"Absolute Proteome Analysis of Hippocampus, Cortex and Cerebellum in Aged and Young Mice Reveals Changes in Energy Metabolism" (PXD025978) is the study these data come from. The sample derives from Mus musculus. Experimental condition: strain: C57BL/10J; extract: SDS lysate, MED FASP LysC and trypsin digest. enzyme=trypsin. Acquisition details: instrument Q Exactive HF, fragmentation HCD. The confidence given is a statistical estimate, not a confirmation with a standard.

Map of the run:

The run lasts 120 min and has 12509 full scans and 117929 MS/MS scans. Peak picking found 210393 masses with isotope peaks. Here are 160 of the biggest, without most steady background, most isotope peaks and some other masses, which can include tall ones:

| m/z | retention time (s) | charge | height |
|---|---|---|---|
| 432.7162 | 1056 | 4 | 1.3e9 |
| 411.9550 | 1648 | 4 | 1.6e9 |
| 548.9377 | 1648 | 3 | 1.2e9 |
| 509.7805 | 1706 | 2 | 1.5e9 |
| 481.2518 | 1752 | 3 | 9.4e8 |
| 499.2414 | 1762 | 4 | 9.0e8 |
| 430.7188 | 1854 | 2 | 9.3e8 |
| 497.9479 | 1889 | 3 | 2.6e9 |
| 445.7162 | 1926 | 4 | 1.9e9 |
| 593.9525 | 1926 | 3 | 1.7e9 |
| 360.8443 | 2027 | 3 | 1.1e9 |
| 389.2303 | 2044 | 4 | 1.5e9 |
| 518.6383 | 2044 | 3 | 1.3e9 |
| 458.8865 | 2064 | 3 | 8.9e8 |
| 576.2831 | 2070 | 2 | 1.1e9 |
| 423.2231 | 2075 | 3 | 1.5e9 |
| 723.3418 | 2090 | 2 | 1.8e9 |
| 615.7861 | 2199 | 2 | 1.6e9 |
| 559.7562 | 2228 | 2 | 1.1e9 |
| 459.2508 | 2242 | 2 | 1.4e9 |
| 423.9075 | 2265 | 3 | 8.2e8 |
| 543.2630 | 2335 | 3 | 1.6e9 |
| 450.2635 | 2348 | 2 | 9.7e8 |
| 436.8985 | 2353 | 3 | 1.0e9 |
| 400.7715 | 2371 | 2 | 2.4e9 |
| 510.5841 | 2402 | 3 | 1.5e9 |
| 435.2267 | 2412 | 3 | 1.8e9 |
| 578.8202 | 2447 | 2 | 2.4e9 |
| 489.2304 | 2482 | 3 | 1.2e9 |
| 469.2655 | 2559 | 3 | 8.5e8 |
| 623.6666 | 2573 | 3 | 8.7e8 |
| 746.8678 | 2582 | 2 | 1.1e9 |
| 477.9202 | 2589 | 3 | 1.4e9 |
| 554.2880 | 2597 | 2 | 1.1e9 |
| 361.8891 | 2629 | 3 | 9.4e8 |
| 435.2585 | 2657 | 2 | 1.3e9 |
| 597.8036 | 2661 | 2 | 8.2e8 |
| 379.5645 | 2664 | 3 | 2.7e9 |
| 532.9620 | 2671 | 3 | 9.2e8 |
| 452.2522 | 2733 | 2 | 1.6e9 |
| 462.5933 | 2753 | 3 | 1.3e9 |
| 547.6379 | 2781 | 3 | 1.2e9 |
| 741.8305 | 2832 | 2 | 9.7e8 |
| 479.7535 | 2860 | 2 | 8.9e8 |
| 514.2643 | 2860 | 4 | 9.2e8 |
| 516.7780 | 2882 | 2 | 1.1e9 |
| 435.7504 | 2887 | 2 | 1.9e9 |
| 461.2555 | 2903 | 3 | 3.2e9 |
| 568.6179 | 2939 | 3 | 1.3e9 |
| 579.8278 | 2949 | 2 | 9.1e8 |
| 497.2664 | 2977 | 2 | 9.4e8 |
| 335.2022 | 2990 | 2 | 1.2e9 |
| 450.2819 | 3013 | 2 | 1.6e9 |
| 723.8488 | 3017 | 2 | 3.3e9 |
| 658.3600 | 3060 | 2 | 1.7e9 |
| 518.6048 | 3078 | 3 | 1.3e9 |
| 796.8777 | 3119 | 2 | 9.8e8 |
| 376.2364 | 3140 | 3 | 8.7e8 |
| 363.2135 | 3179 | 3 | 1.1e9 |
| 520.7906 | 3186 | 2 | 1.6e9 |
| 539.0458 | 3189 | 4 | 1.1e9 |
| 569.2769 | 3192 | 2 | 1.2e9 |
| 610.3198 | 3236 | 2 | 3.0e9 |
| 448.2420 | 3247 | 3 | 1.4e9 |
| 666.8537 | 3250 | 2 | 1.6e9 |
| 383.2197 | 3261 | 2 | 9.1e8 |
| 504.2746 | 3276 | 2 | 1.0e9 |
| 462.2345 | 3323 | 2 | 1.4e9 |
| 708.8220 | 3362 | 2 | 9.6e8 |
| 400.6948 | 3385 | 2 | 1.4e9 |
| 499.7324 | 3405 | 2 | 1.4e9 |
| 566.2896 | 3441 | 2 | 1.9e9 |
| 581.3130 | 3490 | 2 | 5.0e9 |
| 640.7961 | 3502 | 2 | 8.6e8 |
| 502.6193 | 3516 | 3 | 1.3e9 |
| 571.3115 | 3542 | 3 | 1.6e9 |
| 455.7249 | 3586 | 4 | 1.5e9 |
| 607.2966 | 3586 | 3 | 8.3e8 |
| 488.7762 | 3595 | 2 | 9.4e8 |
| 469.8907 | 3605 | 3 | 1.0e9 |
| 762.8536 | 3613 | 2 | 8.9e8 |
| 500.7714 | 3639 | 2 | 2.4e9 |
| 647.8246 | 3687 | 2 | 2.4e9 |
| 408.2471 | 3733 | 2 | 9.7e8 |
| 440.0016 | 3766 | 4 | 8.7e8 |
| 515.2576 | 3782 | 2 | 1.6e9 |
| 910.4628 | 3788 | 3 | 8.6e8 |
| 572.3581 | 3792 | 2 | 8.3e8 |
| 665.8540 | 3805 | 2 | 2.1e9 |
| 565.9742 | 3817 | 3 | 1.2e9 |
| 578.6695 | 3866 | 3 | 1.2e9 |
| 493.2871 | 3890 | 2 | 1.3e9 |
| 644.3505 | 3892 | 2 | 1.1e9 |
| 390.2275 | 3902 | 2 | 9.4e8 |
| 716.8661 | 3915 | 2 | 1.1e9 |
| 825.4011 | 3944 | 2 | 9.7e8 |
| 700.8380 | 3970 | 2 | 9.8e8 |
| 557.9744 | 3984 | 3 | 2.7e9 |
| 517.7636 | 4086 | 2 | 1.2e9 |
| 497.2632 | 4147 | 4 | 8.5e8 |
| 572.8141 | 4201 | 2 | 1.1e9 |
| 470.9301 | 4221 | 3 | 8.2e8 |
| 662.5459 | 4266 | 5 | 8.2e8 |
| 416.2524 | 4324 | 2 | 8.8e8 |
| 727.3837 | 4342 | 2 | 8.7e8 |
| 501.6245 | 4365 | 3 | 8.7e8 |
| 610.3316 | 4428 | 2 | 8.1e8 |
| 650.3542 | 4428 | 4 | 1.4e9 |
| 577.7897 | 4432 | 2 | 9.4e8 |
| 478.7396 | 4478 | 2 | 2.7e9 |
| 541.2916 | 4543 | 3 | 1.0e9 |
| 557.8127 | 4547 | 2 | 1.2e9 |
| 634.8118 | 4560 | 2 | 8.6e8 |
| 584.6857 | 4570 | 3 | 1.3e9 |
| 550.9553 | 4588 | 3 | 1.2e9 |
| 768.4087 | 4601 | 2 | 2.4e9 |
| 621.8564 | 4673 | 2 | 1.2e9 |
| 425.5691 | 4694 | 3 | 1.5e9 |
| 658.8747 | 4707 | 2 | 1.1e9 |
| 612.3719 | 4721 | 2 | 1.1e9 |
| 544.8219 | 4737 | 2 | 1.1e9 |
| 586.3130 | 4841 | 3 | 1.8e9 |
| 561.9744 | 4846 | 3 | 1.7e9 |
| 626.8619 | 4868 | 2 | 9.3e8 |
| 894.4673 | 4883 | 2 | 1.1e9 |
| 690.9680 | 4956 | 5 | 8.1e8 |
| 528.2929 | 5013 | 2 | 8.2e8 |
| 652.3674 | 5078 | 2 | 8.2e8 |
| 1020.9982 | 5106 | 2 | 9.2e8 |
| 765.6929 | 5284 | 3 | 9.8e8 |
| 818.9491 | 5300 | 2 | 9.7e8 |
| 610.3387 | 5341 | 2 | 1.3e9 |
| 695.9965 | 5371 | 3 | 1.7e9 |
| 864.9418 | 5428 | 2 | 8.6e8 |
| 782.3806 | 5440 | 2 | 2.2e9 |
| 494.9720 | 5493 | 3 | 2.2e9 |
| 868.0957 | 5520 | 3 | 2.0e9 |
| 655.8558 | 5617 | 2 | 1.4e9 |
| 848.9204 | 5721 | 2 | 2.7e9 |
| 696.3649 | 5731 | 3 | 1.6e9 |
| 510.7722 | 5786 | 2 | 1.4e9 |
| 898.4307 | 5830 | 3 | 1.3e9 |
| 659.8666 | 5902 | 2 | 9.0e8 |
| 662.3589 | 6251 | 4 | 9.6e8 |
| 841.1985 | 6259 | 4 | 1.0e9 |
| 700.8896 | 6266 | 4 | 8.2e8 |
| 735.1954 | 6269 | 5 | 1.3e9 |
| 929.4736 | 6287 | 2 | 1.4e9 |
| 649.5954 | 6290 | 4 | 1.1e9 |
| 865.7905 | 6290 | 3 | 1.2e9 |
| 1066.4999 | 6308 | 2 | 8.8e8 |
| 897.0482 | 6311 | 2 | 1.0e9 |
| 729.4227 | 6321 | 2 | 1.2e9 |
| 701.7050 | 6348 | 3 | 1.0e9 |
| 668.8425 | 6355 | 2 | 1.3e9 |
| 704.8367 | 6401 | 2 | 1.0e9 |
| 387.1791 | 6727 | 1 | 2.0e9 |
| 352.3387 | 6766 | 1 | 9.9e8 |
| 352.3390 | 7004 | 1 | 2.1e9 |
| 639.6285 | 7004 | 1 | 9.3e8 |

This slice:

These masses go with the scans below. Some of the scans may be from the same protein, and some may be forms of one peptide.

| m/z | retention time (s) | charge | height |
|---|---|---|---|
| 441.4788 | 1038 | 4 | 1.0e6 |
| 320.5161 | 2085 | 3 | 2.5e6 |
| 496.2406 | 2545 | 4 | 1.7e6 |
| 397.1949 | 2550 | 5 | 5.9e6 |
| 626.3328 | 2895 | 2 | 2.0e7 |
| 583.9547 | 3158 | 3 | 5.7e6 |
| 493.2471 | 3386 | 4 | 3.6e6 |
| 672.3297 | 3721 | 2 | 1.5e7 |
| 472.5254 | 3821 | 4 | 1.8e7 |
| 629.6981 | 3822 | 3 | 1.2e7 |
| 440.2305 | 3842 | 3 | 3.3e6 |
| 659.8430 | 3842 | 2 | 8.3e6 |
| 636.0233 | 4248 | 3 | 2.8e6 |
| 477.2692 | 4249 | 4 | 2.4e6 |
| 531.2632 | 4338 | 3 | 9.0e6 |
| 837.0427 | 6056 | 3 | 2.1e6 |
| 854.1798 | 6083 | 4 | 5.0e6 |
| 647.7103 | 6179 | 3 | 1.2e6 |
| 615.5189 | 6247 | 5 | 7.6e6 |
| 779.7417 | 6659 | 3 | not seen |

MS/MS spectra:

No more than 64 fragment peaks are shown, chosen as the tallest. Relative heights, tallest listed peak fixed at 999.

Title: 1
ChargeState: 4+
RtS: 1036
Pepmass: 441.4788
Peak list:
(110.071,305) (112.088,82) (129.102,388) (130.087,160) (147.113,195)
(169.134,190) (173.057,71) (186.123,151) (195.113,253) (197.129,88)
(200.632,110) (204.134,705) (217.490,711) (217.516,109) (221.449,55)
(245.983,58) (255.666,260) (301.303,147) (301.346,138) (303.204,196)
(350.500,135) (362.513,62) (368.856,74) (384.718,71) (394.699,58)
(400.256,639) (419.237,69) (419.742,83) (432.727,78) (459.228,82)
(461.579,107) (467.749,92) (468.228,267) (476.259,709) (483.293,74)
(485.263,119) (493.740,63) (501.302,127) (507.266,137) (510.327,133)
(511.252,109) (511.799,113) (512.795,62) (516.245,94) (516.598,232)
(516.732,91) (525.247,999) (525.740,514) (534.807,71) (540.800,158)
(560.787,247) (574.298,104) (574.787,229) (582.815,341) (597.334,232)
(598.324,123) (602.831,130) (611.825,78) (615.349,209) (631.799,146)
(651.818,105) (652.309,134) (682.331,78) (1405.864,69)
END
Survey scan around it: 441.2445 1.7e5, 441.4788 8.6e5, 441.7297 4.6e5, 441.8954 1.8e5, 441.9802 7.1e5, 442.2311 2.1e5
Proposed peptide: no confident match

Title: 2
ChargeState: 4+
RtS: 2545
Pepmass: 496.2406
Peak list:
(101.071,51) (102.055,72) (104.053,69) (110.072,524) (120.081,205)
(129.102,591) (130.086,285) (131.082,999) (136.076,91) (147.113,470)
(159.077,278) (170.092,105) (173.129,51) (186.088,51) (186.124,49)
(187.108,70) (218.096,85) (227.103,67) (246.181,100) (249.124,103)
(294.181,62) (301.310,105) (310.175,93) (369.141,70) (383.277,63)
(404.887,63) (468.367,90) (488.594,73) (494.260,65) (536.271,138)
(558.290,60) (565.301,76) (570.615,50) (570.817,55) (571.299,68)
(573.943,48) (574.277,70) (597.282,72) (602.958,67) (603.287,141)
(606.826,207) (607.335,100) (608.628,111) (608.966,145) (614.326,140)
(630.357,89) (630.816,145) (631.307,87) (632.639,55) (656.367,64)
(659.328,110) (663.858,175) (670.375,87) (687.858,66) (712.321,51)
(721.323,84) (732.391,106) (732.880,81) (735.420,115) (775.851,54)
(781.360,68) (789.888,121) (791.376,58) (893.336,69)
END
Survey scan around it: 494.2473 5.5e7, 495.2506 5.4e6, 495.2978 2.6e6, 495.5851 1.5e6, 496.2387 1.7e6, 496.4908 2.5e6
Proposed peptide: SANMDHWQQRFPTHVK (firm, 99%)
Protein: Methionine adenosyltransferase 2 subunit beta (Mat2b, Q99LB6)
Explained peaks: 131.082 is a2, 129.102 is y1-H2O, 110.072 is Imm-H, 147.113 is y1, 130.086 is y1-NH3, 159.077 is b2, 120.081 is Imm-F, 663.858 is y10^2, 608.966 is y14^3 iso1, 608.628 is y14^3, 732.391 is y11^2, 246.181 is y2, 488.594 is y11^3, 104.053 is Imm-M, 570.817 is y9^2, 186.088 is int(AN), 101.071 is Imm-Q, 570.615 is y13^3

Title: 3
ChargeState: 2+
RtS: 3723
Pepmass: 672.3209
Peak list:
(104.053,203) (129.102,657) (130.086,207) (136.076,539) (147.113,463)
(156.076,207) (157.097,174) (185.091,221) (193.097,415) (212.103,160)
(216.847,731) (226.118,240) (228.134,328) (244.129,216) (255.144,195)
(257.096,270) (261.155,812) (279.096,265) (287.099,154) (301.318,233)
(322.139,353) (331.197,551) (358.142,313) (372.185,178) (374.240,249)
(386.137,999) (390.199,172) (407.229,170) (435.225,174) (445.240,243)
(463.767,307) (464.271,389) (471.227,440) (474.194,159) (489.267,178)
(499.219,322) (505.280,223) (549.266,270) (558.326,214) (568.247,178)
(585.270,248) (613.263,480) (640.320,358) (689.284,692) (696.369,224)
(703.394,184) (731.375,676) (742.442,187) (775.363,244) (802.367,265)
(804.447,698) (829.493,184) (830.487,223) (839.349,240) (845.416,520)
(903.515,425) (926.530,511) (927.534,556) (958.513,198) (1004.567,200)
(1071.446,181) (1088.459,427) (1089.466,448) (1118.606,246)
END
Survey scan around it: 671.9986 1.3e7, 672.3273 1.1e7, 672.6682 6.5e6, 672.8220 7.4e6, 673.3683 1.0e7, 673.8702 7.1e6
Proposed peptide: none found

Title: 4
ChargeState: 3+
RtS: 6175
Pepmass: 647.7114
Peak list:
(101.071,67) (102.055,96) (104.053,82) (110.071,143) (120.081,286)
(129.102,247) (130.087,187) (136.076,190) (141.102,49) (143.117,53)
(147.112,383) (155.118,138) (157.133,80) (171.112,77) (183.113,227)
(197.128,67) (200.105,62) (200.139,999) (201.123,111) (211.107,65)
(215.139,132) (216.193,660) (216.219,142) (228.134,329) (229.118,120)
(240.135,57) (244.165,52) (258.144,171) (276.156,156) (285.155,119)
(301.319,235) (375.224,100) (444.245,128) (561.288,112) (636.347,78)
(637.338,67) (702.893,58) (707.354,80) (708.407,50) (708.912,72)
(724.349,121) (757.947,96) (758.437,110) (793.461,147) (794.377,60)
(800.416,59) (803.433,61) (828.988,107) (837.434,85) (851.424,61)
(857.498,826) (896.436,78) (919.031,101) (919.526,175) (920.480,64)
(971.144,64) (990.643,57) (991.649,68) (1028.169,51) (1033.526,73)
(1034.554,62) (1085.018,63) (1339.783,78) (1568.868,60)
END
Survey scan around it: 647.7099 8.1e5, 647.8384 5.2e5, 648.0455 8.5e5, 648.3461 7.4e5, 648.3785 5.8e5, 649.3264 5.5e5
Proposed peptide: NLGAAVLRIPVLYGEVEK (firm, 99%)
Protein: Methionine adenosyltransferase 2 subunit beta (Mat2b, Q99LB6)
Explained peaks: 200.139 is a2, 857.498 is y16^2, 147.112 is y1, 228.134 is b2, 129.102 is y1-H2O, 136.076 is Imm-Y, 130.087 is y1-NH3, 258.144 is y2-H2O, 276.156 is y2, 793.461 is y14^2, 724.349 is y6, 229.118 is int(EV), 285.155 is b3, 561.288 is y5, 201.123 is int(EV-CO), 828.988 is y15^2, 375.224 is y3, 102.055 is Imm-E, 757.947 is y13^2, 837.434 is y7, 171.112 is int(LG), 708.912 is y12^2 iso1, 197.128 is int(PV), 211.107 is b2-NH3, 200.105 is int(GAA), 143.117 is int(LG-CO), 708.407 is y12^2

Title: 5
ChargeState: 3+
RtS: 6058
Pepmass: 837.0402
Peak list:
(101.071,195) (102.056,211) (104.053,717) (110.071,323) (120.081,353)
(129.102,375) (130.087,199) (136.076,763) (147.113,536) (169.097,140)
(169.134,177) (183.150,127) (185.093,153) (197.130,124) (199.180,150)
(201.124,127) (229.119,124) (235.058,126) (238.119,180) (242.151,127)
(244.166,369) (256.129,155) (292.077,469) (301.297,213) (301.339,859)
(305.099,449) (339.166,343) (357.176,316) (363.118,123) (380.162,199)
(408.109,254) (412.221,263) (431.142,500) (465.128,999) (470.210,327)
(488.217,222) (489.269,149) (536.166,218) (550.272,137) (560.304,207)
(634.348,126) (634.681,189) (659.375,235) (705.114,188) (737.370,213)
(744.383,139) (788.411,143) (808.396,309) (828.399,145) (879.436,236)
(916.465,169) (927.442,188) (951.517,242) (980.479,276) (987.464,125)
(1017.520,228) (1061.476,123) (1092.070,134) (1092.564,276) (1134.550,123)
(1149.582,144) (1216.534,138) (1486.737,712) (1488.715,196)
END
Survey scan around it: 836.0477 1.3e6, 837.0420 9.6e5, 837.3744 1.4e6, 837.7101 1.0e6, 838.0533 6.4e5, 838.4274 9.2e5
Proposed peptide: [Acetyl]-MMCGAPSATMPATAETQEVADQVK (firm, 99%)
Protein: Cystatin-B (Cstb, Q62426)
Explained peaks: 465.128 is b4, 104.053 is Imm-M, 1486.737 is y14, 147.113 is y1, 292.077 is int(MCG), 305.099 is b2, 129.102 is y1-H2O, 339.166 is int(QEV-H2O), 357.176 is int(QEV), 408.109 is b3, 659.375 is y6, 1017.520 is y9, 488.217 is int(PSATM), 536.166 is b5, 102.056 is Imm-E, 560.304 is y5, 130.087 is y1-NH3, 101.071 is Imm-Q, 238.119 is int(APS-H2O), 916.465 is y8, 256.129 is int(APS), 489.269 is y4, 788.411 is y7, 987.464 is y19^2, 363.118 is int(MCGA)

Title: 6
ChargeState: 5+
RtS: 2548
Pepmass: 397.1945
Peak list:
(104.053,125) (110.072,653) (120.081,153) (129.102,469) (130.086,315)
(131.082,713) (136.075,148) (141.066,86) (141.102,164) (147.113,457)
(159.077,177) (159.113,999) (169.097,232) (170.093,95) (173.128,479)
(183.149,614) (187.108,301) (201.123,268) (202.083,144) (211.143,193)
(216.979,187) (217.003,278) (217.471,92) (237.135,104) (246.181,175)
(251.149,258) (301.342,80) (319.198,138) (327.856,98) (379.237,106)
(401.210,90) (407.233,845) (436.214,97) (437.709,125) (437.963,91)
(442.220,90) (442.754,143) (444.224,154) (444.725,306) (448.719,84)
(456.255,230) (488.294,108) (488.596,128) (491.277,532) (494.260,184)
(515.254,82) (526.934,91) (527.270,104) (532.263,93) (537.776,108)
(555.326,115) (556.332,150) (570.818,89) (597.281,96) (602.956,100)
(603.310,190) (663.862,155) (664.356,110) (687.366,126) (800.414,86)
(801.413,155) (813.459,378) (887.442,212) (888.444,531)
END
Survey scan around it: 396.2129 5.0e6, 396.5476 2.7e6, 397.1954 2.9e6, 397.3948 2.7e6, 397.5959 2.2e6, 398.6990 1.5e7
The same neutral mass as scan 2, at another charge and at about the same time. Shared peaks include scan 2's b2, y1, y2, y9^2, y10^2 and y11^3.
Proposed peptide: SANMDHWQQRFPTHVK (firm, 99%)
Protein: Methionine adenosyltransferase 2 subunit beta (Mat2b, Q99LB6)
Explained peaks: 131.082 is a2, 110.072 is Imm-H, 129.102 is y1-H2O, 147.113 is y1, 130.086 is y1-NH3, 159.077 is b2, 246.181 is y2, 663.862 is y10^2, 120.081 is Imm-F, 442.754 is y7^2, 488.596 is y11^3, 104.053 is Imm-M, 527.270 is y12^3 iso1, 526.934 is y12^3, 570.818 is y9^2, 141.066 is b2-H2O

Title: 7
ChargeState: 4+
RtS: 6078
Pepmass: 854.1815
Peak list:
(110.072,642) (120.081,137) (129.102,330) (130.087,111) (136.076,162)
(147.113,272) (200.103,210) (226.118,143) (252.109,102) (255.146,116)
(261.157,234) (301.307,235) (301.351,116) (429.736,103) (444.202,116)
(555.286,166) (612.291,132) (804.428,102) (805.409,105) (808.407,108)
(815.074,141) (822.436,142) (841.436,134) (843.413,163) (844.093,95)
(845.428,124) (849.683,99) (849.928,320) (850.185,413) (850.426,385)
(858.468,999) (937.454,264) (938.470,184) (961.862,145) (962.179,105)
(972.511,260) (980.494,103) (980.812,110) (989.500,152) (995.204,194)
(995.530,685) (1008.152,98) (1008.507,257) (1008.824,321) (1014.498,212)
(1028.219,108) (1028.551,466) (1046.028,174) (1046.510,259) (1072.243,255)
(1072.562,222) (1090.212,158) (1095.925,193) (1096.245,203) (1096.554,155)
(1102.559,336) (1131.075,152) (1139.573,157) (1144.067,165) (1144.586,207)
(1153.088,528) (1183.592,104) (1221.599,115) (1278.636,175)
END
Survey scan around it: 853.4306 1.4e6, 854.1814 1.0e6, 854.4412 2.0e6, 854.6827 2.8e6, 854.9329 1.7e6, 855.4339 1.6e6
Proposed peptide: [Acetyl]-MNRPAPVEISYENMRFLITHNPTNATLNK (good, 90%)
Protein: Protein tyrosine phosphatase type IVA 2 (Ptp4a2, O70274)
Explained peaks: 858.468 is y8, 110.072 is Imm-H, 1153.088 is b19^2, 850.185 is precursor-NH3^4 iso1, 1102.559 is b18^2, 129.102 is y1-H2O, 849.928 is precursor-NH3^4, 147.113 is y1, 937.454 is b8, 972.511 is y9, 261.157 is y2, 1144.586 is b19-NH3^2, 1278.636 is b21^2, 1046.028 is b17^2, 555.286 is y10^2, 1144.067 is b19-H2O^2, 136.076 is Imm-Y, 120.081 is Imm-F, 841.436 is y8-NH3, 612.291 is b5, 444.202 is b3, 1221.599 is b20^2, 130.087 is y1-NH3, 808.407 is b7, 980.494 is b25^3, 429.736 is y8^2, 252.109 is int(HN), 849.683 is precursor-H2O^4

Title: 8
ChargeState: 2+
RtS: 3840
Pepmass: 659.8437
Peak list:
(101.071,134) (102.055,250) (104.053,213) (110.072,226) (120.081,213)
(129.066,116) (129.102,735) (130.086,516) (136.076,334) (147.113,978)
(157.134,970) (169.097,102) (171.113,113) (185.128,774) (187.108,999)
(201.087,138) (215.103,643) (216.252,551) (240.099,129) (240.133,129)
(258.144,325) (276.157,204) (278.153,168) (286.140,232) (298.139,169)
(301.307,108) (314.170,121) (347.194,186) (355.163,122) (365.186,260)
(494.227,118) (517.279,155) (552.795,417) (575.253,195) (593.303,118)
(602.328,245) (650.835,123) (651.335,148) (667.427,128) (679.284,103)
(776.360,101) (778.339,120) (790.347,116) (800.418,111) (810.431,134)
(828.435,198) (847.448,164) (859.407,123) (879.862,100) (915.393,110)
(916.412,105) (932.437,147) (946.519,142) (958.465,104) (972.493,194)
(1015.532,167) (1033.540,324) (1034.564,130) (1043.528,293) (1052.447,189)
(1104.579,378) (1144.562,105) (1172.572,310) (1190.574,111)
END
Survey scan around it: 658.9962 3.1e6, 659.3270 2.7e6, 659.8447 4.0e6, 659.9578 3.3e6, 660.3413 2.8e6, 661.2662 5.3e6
Proposed peptide: DVASVCRQLAEK (firm, 99%)
Protein: Methionine adenosyltransferase 2 subunit beta (Mat2b, Q99LB6)
Explained peaks: 187.108 is a2, 147.113 is y1, 157.134 is int(LA-CO), 185.128 is int(LA), 129.102 is y1-H2O, 215.103 is b2, 130.086 is y1-NH3, 552.795 is y10^2, 1104.579 is y10, 258.144 is a3, 1033.540 is y9, 1172.572 is b11, 1043.528 is b10, 102.055 is Imm-E, 602.328 is y11^2, 286.140 is b3, 276.157 is y2, 575.253 is b6, 972.493 is b9, 347.194 is y3, 1015.532 is y9-H2O, 847.448 is y7, 517.279 is y9^2, 651.335 is precursor-NH3^2, 946.519 is y8, 201.087 is int(AE), 101.071 is Imm-Q, 859.407 is b8, 650.835 is precursor-H2O^2, 355.163 is b4-H2O, 314.170 is int(LAE), 171.113 is int(VA)

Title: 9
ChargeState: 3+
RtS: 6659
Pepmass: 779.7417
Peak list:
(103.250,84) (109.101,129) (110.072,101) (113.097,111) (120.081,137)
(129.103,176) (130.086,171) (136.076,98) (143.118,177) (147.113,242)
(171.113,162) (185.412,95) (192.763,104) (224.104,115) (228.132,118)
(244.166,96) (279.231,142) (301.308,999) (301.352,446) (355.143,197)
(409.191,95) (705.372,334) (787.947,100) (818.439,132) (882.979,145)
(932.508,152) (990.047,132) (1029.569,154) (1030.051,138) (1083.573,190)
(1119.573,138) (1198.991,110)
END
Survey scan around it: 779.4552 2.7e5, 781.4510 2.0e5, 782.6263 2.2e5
Proposed peptide: not identified

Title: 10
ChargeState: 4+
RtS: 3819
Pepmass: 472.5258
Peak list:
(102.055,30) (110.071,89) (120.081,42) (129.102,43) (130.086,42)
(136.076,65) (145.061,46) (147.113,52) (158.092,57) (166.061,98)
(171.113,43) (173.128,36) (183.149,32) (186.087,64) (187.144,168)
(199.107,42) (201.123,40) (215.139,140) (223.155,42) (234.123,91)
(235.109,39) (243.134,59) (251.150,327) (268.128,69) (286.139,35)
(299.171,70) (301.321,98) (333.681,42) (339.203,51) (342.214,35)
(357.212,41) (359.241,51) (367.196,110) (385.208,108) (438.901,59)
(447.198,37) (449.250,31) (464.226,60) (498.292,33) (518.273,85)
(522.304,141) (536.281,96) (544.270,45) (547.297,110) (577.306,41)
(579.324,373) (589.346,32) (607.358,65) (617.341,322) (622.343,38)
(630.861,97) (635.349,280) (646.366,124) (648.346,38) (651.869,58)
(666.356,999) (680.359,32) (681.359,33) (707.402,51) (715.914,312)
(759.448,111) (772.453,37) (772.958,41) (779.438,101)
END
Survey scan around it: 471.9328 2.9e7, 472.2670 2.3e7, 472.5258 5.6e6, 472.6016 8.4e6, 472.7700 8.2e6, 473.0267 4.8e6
Proposed peptide: LETLGIGQRTPFRTGIK (good, 90%)
Protein: Methionine adenosyltransferase 2 subunit beta (Mat2b, Q99LB6)
Explained peaks: 715.914 is y13^2, 215.139 is a2, 630.861 is y11^2, 243.134 is b2, 147.113 is y1, 707.402 is y13-NH3^2, 129.102 is y1-H2O, 120.081 is Imm-F, 130.086 is y1-NH3, 772.958 is y14^2 iso1, 201.123 is y4-NH3^2, 622.343 is y11-NH3^2, 772.453 is y14^2, 102.055 is Imm-E
Probable co-eluting peptide: NALVWRSV/2 at m/z 472.77, with 186.087 is b2, 299.171 is b3, 547.297 is y4, 646.366 is y5, 759.448 is y6

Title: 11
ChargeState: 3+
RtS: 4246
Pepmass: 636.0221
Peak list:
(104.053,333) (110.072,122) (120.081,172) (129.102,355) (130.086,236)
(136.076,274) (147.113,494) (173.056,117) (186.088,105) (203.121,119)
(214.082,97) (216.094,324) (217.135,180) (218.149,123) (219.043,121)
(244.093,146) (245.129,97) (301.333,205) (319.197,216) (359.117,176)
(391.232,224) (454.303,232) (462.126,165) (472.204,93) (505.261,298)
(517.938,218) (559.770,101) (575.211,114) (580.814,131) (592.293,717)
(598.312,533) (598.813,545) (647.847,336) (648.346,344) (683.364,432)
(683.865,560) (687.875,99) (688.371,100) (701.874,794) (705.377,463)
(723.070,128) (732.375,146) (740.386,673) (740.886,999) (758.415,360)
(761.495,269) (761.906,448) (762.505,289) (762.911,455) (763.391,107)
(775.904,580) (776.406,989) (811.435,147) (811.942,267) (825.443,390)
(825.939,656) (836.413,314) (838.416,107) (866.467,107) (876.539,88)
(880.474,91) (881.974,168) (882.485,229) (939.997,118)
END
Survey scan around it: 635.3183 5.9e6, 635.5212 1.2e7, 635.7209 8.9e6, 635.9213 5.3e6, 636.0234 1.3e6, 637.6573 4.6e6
Proposed peptide: YRRVAEGTQVLELPFK (good, 90%)
Protein: Antithrombin-III (Serpinc1, P32261)
Explained peaks: 701.874 is b12^2, 147.113 is y1, 758.415 is b13^2, 129.102 is y1-H2O, 136.076 is Imm-Y, 130.086 is y1-NH3, 391.232 is y3, 120.081 is Imm-F, 580.814 is b10^2, 880.474 is b15^2
Probable co-eluting peptide: KPRPTRAEGSDVANAVLDGADCIMLSGETAK/5 at m/z 635.32, with 218.149 is y2, 319.197 is y3, 505.261 is y5, 592.293 is y6, 705.377 is y7, 836.413 is y8

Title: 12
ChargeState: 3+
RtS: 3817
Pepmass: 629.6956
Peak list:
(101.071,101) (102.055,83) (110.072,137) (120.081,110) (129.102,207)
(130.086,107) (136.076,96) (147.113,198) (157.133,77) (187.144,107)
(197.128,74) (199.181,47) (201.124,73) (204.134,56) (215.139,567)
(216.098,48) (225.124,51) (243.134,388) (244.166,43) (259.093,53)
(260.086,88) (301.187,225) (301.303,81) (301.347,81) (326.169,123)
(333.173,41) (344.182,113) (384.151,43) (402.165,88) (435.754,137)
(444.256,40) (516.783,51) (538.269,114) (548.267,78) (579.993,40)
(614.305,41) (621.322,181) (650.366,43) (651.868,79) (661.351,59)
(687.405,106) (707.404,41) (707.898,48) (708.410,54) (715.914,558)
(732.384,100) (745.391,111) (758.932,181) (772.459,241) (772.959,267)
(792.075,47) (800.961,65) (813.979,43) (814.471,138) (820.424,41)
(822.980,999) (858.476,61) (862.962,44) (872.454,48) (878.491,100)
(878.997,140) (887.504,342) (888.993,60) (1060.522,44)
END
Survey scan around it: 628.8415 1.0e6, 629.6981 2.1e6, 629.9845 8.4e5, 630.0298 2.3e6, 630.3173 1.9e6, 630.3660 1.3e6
Same neutral mass as scan 10, at another charge and at about the same time. Shared peaks include that scan's b2, y1, y13^2 and y14^2.
Proposed peptide: LETLGIGQRTPFRTGIK (good, 90%)
Protein: Methionine adenosyltransferase 2 subunit beta (Mat2b, Q99LB6)
Explained peaks: 822.980 is y15^2, 215.139 is a2, 715.914 is y13^2, 243.134 is b2, 887.504 is y16^2, 772.959 is y14^2 iso1, 772.459 is y14^2, 129.102 is y1-H2O, 147.113 is y1, 878.997 is y16-NH3^2, 814.471 is y15-NH3^2, 326.169 is b3-H2O, 344.182 is b3, 120.081 is Imm-F, 130.086 is y1-NH3, 687.405 is y12^2, 101.071 is Imm-Q, 878.491 is y16-H2O^2, 102.055 is Imm-E, 201.124 is y4-NH3^2, 225.124 is b2-H2O, 813.979 is y15-H2O^2, 707.404 is y13-NH3^2

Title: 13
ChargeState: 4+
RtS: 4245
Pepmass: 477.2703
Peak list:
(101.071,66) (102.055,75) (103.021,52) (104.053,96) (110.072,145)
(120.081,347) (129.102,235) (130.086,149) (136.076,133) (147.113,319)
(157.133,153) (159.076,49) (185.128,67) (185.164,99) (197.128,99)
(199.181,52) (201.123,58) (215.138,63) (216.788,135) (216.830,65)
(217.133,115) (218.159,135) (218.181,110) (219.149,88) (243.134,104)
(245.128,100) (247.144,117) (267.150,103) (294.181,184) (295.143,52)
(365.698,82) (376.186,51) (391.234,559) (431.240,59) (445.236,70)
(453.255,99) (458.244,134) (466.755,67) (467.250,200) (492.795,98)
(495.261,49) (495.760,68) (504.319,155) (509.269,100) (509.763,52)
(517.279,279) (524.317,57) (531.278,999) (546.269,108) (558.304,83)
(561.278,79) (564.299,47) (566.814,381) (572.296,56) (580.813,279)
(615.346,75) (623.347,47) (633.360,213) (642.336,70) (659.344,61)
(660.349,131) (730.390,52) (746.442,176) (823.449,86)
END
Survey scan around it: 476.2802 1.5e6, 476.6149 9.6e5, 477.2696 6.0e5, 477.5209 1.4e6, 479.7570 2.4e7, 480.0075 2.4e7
The same neutral mass as scan 11, in a different charge state and at about the same time. The peaks in common include that scan's b10^2, y1 and y3.
Proposed peptide: YRRVAEGTQVLELPFK (firm, 99%)
Protein: Antithrombin-III (Serpinc1, P32261)
Explained peaks: 531.278 is b9^2, 391.234 is y3, 120.081 is Imm-F, 147.113 is y1, 580.813 is b10^2, 129.102 is y1-H2O, 633.360 is y5, 467.250 is b8^2, 294.181 is y2, 746.442 is y6, 504.319 is y4, 130.086 is y1-NH3, 458.244 is b8-H2O^2, 136.076 is Imm-Y, 217.133 is int(PF-CO), 243.134 is int(LE), 245.128 is int(PF), 102.055 is Imm-E, 615.346 is y5-H2O, 101.071 is Imm-Q, 215.138 is int(LE-CO), 572.296 is b10-NH3^2, 159.076 is int(GT)

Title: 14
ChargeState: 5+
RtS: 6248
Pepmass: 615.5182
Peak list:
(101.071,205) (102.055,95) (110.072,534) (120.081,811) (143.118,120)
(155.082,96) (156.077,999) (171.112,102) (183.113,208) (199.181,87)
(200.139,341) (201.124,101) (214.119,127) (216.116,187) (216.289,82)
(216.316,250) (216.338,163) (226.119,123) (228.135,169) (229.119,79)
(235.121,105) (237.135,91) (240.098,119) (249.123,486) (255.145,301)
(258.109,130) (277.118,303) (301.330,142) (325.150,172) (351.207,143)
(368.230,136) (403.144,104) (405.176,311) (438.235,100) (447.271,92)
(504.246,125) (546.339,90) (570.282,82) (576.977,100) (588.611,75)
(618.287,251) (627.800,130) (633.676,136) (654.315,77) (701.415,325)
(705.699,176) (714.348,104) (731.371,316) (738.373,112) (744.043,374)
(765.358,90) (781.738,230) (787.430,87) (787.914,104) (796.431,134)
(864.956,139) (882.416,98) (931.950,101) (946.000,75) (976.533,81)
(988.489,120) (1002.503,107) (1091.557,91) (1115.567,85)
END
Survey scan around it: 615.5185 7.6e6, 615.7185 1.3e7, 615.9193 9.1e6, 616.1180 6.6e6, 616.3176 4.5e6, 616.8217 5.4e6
Proposed peptide: FEQVNLLDSEAVHHLIHDFQPHVIVH (firm, 99%)
Protein: Methionine adenosyltransferase 2 subunit beta (Mat2b, Q99LB6)
Explained peaks: 156.077 is y1, 120.081 is Imm-F, 110.072 is Imm-H, 249.123 is a2, 744.043 is y19^3, 200.139 is int(QV-CO), 701.415 is y6, 731.371 is b6, 405.176 is b3, 277.118 is b2, 255.145 is y2, 618.287 is b5, 781.738 is y20^3, 101.071 is Imm-Q, 705.699 is y18^3, 228.135 is int(QV), 351.207 is y6^2, 864.956 is y14^2, 368.230 is y3, 633.676 is y16^3, 796.431 is y13^2, 258.109 is int(EQ), 214.119 is int(VN), 504.246 is b4, 226.119 is int(QP), 143.118 is int(AV-CO), 240.098 is int(EQ-H2O), 235.121 is int(PH), 714.348 is b6-NH3, 787.914 is y13-NH3^2, 403.144 is int(DSEA), 171.112 is int(AV), 201.124 is int(LD-CO), 576.977 is y14^3, 102.055 is Imm-E, 447.271 is int(PHVI), 237.135 is y2-H2O, 1091.557 is y9, 546.339 is int(PHVIV), 787.430 is y13-H2O^2, 1115.567 is y19^2, 976.533 is y8, 229.119 is int(LD)

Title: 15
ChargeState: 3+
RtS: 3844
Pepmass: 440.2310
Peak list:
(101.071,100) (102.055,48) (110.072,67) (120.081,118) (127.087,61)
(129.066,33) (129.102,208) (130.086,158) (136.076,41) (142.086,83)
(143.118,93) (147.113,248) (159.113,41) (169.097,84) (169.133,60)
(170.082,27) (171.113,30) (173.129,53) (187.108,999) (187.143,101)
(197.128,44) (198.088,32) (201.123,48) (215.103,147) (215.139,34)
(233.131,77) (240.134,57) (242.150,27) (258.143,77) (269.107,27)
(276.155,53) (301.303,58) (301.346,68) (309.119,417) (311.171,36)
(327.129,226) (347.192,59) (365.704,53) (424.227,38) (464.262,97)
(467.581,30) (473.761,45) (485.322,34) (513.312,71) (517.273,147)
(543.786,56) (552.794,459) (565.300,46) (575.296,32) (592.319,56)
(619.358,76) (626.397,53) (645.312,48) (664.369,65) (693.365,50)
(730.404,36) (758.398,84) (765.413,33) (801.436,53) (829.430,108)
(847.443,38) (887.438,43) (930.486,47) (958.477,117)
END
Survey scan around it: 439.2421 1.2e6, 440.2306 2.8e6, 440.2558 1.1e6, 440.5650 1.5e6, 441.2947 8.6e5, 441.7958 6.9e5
Same neutral mass as scan 8, in a different charge state and at about the same time. Shared peaks include that scan's b2, y1, y2, y3, y7, y9^2 and y10^2.
Proposed peptide: DVASVCRQLAEK (firm, 99%)
Protein: Methionine adenosyltransferase 2 subunit beta (Mat2b, Q99LB6)
Explained peaks: 187.108 is a2, 552.794 is y10^2, 147.113 is y1, 129.102 is y1-H2O, 130.086 is y1-NH3, 517.273 is y9^2, 215.103 is b2, 829.430 is y7-H2O, 101.071 is Imm-Q, 143.118 is int(VA-CO), 258.143 is a3, 347.192 is y3, 543.786 is y10-H2O^2, 276.155 is y2, 102.055 is Imm-E, 473.761 is y8^2, 847.443 is y7, 424.227 is y7^2, 171.113 is int(VA), 242.150 is int(QL)

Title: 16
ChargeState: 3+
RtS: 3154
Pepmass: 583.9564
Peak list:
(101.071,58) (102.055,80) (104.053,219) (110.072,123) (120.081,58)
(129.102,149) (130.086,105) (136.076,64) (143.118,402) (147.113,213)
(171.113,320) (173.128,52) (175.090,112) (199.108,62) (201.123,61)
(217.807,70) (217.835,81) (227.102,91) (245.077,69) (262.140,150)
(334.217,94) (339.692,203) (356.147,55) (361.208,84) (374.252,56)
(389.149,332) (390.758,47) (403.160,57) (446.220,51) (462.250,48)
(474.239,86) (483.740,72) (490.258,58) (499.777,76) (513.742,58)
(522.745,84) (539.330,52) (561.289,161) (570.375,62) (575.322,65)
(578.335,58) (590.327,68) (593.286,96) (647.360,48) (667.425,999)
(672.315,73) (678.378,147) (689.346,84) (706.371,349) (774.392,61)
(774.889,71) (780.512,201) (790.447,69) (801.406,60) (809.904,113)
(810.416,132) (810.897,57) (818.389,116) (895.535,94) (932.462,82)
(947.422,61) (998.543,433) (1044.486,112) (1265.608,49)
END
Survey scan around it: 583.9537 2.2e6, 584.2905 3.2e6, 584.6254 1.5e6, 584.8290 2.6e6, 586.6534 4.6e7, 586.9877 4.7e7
Proposed peptide: MASRFLPEEQAEVDK (firm, 99%)
Protein: MTOR-associated protein MEAK7 (Meak7, Q8K0P3)
Explained peaks: 706.371 is b6, 104.053 is Imm-M, 147.113 is y1, 561.289 is y5, 262.140 is y2, 129.102 is y1-H2O, 678.378 is a6, 818.389 is y7, 809.904 is y14^2, 1044.486 is y9, 175.090 is a2, 130.086 is y1-NH3, 593.286 is b5, 522.745 is y9^2, 361.208 is y3, 689.346 is y6, 932.462 is b8, 102.055 is Imm-E, 672.315 is y6-NH3, 774.889 is y13^2 iso1, 774.392 is y13^2, 120.081 is Imm-F, 513.742 is y9-H2O^2, 101.071 is Imm-Q, 356.147 is int(PEE), 446.220 is b4

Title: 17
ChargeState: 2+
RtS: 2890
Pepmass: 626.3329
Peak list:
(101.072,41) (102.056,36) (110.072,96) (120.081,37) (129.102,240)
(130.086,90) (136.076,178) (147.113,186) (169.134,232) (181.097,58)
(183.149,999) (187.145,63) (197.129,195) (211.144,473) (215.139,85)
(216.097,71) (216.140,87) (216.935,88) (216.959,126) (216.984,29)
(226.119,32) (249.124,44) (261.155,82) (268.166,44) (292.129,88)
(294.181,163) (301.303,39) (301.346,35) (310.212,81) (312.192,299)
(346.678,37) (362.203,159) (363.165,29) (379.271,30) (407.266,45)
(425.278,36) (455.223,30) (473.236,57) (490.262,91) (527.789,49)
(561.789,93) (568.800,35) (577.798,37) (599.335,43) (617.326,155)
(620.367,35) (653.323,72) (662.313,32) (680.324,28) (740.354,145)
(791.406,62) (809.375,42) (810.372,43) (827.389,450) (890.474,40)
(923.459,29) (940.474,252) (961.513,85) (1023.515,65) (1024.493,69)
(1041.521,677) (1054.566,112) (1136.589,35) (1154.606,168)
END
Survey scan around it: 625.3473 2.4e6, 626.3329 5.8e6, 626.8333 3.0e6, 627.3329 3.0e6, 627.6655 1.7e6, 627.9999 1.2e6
Proposed peptide: PLTLSSYQTNK (firm, 99%)
Protein: Cystatin-B (Cstb, Q62426)
Explained peaks: 183.149 is a2, 1041.521 is y9, 211.144 is b2, 827.389 is y7, 312.192 is b3, 940.474 is y8, 129.102 is y1-H2O, 197.129 is int(LT-H2O), 147.113 is y1, 136.076 is Imm-Y, 1154.606 is y10, 294.181 is b3-H2O, 362.203 is y3, 617.326 is precursor-H2O^2, 740.354 is y6, 490.262 is y4, 130.086 is y1-NH3, 292.129 is int(YQ), 215.139 is int(LT), 261.155 is y2, 653.323 is y5, 216.097 is int(TN), 1024.493 is y9-NH3, 1023.515 is y9-H2O, 187.145 is int(LT-CO), 473.236 is y4-NH3, 407.266 is b4-H2O, 599.335 is b6, 810.372 is y7-H2O iso1, 809.375 is y7-H2O, 101.072 is Imm-Q, 425.278 is b4, 568.800 is y10-H2O^2, 1136.589 is y10-H2O

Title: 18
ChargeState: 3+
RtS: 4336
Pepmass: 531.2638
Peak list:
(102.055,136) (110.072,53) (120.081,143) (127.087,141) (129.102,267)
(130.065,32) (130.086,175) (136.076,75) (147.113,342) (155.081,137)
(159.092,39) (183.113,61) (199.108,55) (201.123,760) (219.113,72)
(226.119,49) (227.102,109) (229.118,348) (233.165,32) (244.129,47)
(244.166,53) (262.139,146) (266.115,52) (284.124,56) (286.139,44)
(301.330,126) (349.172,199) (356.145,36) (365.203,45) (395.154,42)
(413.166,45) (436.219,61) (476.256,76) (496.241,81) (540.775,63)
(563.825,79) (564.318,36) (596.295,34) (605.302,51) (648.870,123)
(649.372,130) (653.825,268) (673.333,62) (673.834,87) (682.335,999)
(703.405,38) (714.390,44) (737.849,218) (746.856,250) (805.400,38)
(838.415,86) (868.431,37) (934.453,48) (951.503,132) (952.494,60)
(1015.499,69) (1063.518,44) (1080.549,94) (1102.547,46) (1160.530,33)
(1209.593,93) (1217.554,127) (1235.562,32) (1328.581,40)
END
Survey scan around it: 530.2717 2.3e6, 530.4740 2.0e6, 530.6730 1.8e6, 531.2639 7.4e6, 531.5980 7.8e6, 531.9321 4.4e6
Proposed peptide: VEGPEEIRWFSDK (firm, 99%)
Protein: Citramalyl-CoA lyase, mitochondrial (Clybl, Q8R4N0)
Explained peaks: 682.335 is y11^2, 201.123 is a2, 229.118 is b2, 147.113 is y1, 653.825 is y10^2, 129.102 is y1-H2O, 746.856 is y12^2, 737.849 is y12-H2O^2, 349.172 is y3, 130.086 is y1-NH3, 262.139 is y2, 120.081 is Imm-F, 127.087 is int(GP-CO), 155.081 is int(GP), 102.055 is Imm-E, 951.503 is y7, 227.102 is int(PE), 1080.549 is y8, 1209.593 is y9, 673.834 is y11-H2O^2 iso1, 838.415 is y6, 496.241 is y4, 476.256 is y7^2, 540.775 is y8^2, 673.333 is y11-H2O^2, 436.219 is y10^3, 284.124 is int(EGP), 199.108 is int(PE-CO), 266.115 is int(EGP-H2O), 605.302 is y9^2, 244.129 is y2-H2O, 413.166 is int(EGPE), 1063.518 is y8-NH3, 286.139 is b3, 159.092 is Imm-W, 356.145 is int(PEE), 596.295 is y9-H2O^2

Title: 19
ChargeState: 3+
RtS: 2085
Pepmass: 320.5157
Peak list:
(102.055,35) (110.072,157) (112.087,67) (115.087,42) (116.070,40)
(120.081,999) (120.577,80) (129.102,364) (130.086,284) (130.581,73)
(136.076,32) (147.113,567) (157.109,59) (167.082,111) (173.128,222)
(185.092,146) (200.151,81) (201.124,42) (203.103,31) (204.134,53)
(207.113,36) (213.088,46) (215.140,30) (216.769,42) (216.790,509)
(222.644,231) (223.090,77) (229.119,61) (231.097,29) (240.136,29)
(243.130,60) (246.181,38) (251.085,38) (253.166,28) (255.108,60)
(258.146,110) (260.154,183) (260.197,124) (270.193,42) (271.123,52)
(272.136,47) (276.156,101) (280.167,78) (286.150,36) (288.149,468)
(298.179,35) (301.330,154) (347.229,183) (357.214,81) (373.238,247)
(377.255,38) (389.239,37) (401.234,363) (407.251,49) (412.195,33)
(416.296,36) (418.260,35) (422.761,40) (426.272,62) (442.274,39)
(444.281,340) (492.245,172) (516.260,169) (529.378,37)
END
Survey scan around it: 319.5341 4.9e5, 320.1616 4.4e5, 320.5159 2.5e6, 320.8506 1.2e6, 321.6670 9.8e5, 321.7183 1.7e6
Proposed peptide: RMLDPSIK (firm, 99%)
Protein: Methionine adenosyltransferase 2 subunit beta (Mat2b, Q99LB6)
Explained peaks: 147.113 is y1, 288.149 is b2, 129.102 is y1-H2O, 401.234 is b3, 444.281 is y4, 130.086 is y1-NH3, 373.238 is a3, 222.644 is y4^2, 347.229 is y3, 260.154 is a2, 516.260 is b4, 260.197 is y2, 280.167 is int(PSI-H2O), 112.087 is Imm-R-NH3, 426.272 is y4-H2O, 271.123 is b2-NH3, 298.179 is int(PSI)

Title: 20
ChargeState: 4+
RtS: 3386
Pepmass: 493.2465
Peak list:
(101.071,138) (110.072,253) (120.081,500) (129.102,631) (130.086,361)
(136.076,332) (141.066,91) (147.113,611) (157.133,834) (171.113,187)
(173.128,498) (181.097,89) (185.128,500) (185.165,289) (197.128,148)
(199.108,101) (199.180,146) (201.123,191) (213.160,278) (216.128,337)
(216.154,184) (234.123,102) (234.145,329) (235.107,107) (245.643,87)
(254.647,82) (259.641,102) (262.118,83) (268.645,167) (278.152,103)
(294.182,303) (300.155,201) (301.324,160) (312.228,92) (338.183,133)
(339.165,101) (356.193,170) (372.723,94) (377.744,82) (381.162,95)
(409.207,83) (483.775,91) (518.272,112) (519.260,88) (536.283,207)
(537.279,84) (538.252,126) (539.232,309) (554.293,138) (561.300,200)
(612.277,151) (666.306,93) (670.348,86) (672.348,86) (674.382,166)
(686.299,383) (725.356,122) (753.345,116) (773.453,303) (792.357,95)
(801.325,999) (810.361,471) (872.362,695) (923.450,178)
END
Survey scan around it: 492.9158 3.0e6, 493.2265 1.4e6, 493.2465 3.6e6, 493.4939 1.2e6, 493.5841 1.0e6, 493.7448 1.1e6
Proposed peptide: ANSRFATNFYQHLADSK (tentative, 60%)
Protein: Antithrombin-III (Serpinc1, P32261), if the peptide is right
Explained peaks: 129.102 is y1-H2O, 147.113 is y1, 120.081 is Imm-F, 130.086 is y1-NH3, 136.076 is Imm-Y, 234.145 is y2, 110.072 is Imm-H, 101.071 is Imm-Q, 670.348 is y6
Probable co-eluting peptide: QINPTLGSQEDFK/3 at m/z 492.92, with 294.182 is y2, 356.193 is b3, 409.207 is y3, 538.252 is y4, 554.293 is b5, 666.306 is y5, 753.345 is y6, 810.361 is y7, 923.450 is y8

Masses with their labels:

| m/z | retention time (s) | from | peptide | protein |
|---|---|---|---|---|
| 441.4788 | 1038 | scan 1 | unknown | - |
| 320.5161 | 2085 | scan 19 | RMLDPSIK | Mat2b |
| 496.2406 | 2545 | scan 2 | SANMDHWQQRFPTHVK | Mat2b |
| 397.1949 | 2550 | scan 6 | SANMDHWQQRFPTHVK | Mat2b |
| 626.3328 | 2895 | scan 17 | PLTLSSYQTNK | Cstb |
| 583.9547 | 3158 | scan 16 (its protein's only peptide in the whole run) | MASRFLPEEQAEVDK | Meak7 (rests on one peptide) |
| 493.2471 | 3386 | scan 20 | ANSRFATNFYQHLADSK (uncertain) | Serpinc1, if the peptide is right |
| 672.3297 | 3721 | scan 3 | unknown | - |
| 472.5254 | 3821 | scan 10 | LETLGIGQRTPFRTGIK | Mat2b |
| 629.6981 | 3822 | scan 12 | LETLGIGQRTPFRTGIK | Mat2b |
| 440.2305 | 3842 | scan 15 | DVASVCRQLAEK | Mat2b |
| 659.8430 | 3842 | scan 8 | DVASVCRQLAEK | Mat2b |
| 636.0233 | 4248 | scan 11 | YRRVAEGTQVLELPFK | Serpinc1 |
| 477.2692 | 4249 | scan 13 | YRRVAEGTQVLELPFK | Serpinc1 |
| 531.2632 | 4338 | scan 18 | VEGPEEIRWFSDK | Clybl |
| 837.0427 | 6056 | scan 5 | [Acetyl]-MMCGAPSATMPATAETQEVADQVK | Cstb |
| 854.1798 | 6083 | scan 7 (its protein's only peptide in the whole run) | [Acetyl]-MNRPAPVEISYENMRFLITHNPTNATLNK | Ptp4a2 (rests on one peptide) |
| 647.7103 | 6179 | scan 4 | NLGAAVLRIPVLYGEVEK | Mat2b |
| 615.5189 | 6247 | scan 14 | FEQVNLLDSEAVHHLIHDFQPHVIVH | Mat2b |
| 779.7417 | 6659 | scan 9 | unknown | - |

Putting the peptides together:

- Scans 2, 4, 6, 8, 10, 12, 14, 15 and 19: 6 peptides of Methionine adenosyltransferase 2 subunit beta (Mat2b, Q99LB6). These scans cover residues 67-92, 174-191, 210-245 and 300-316 of its 334 residues.
- Scans 5 and 17: 2 peptides of Cystatin-B (Cstb, Q62426). These scans cover residues 1-24 and 79-89 of its 98 residues.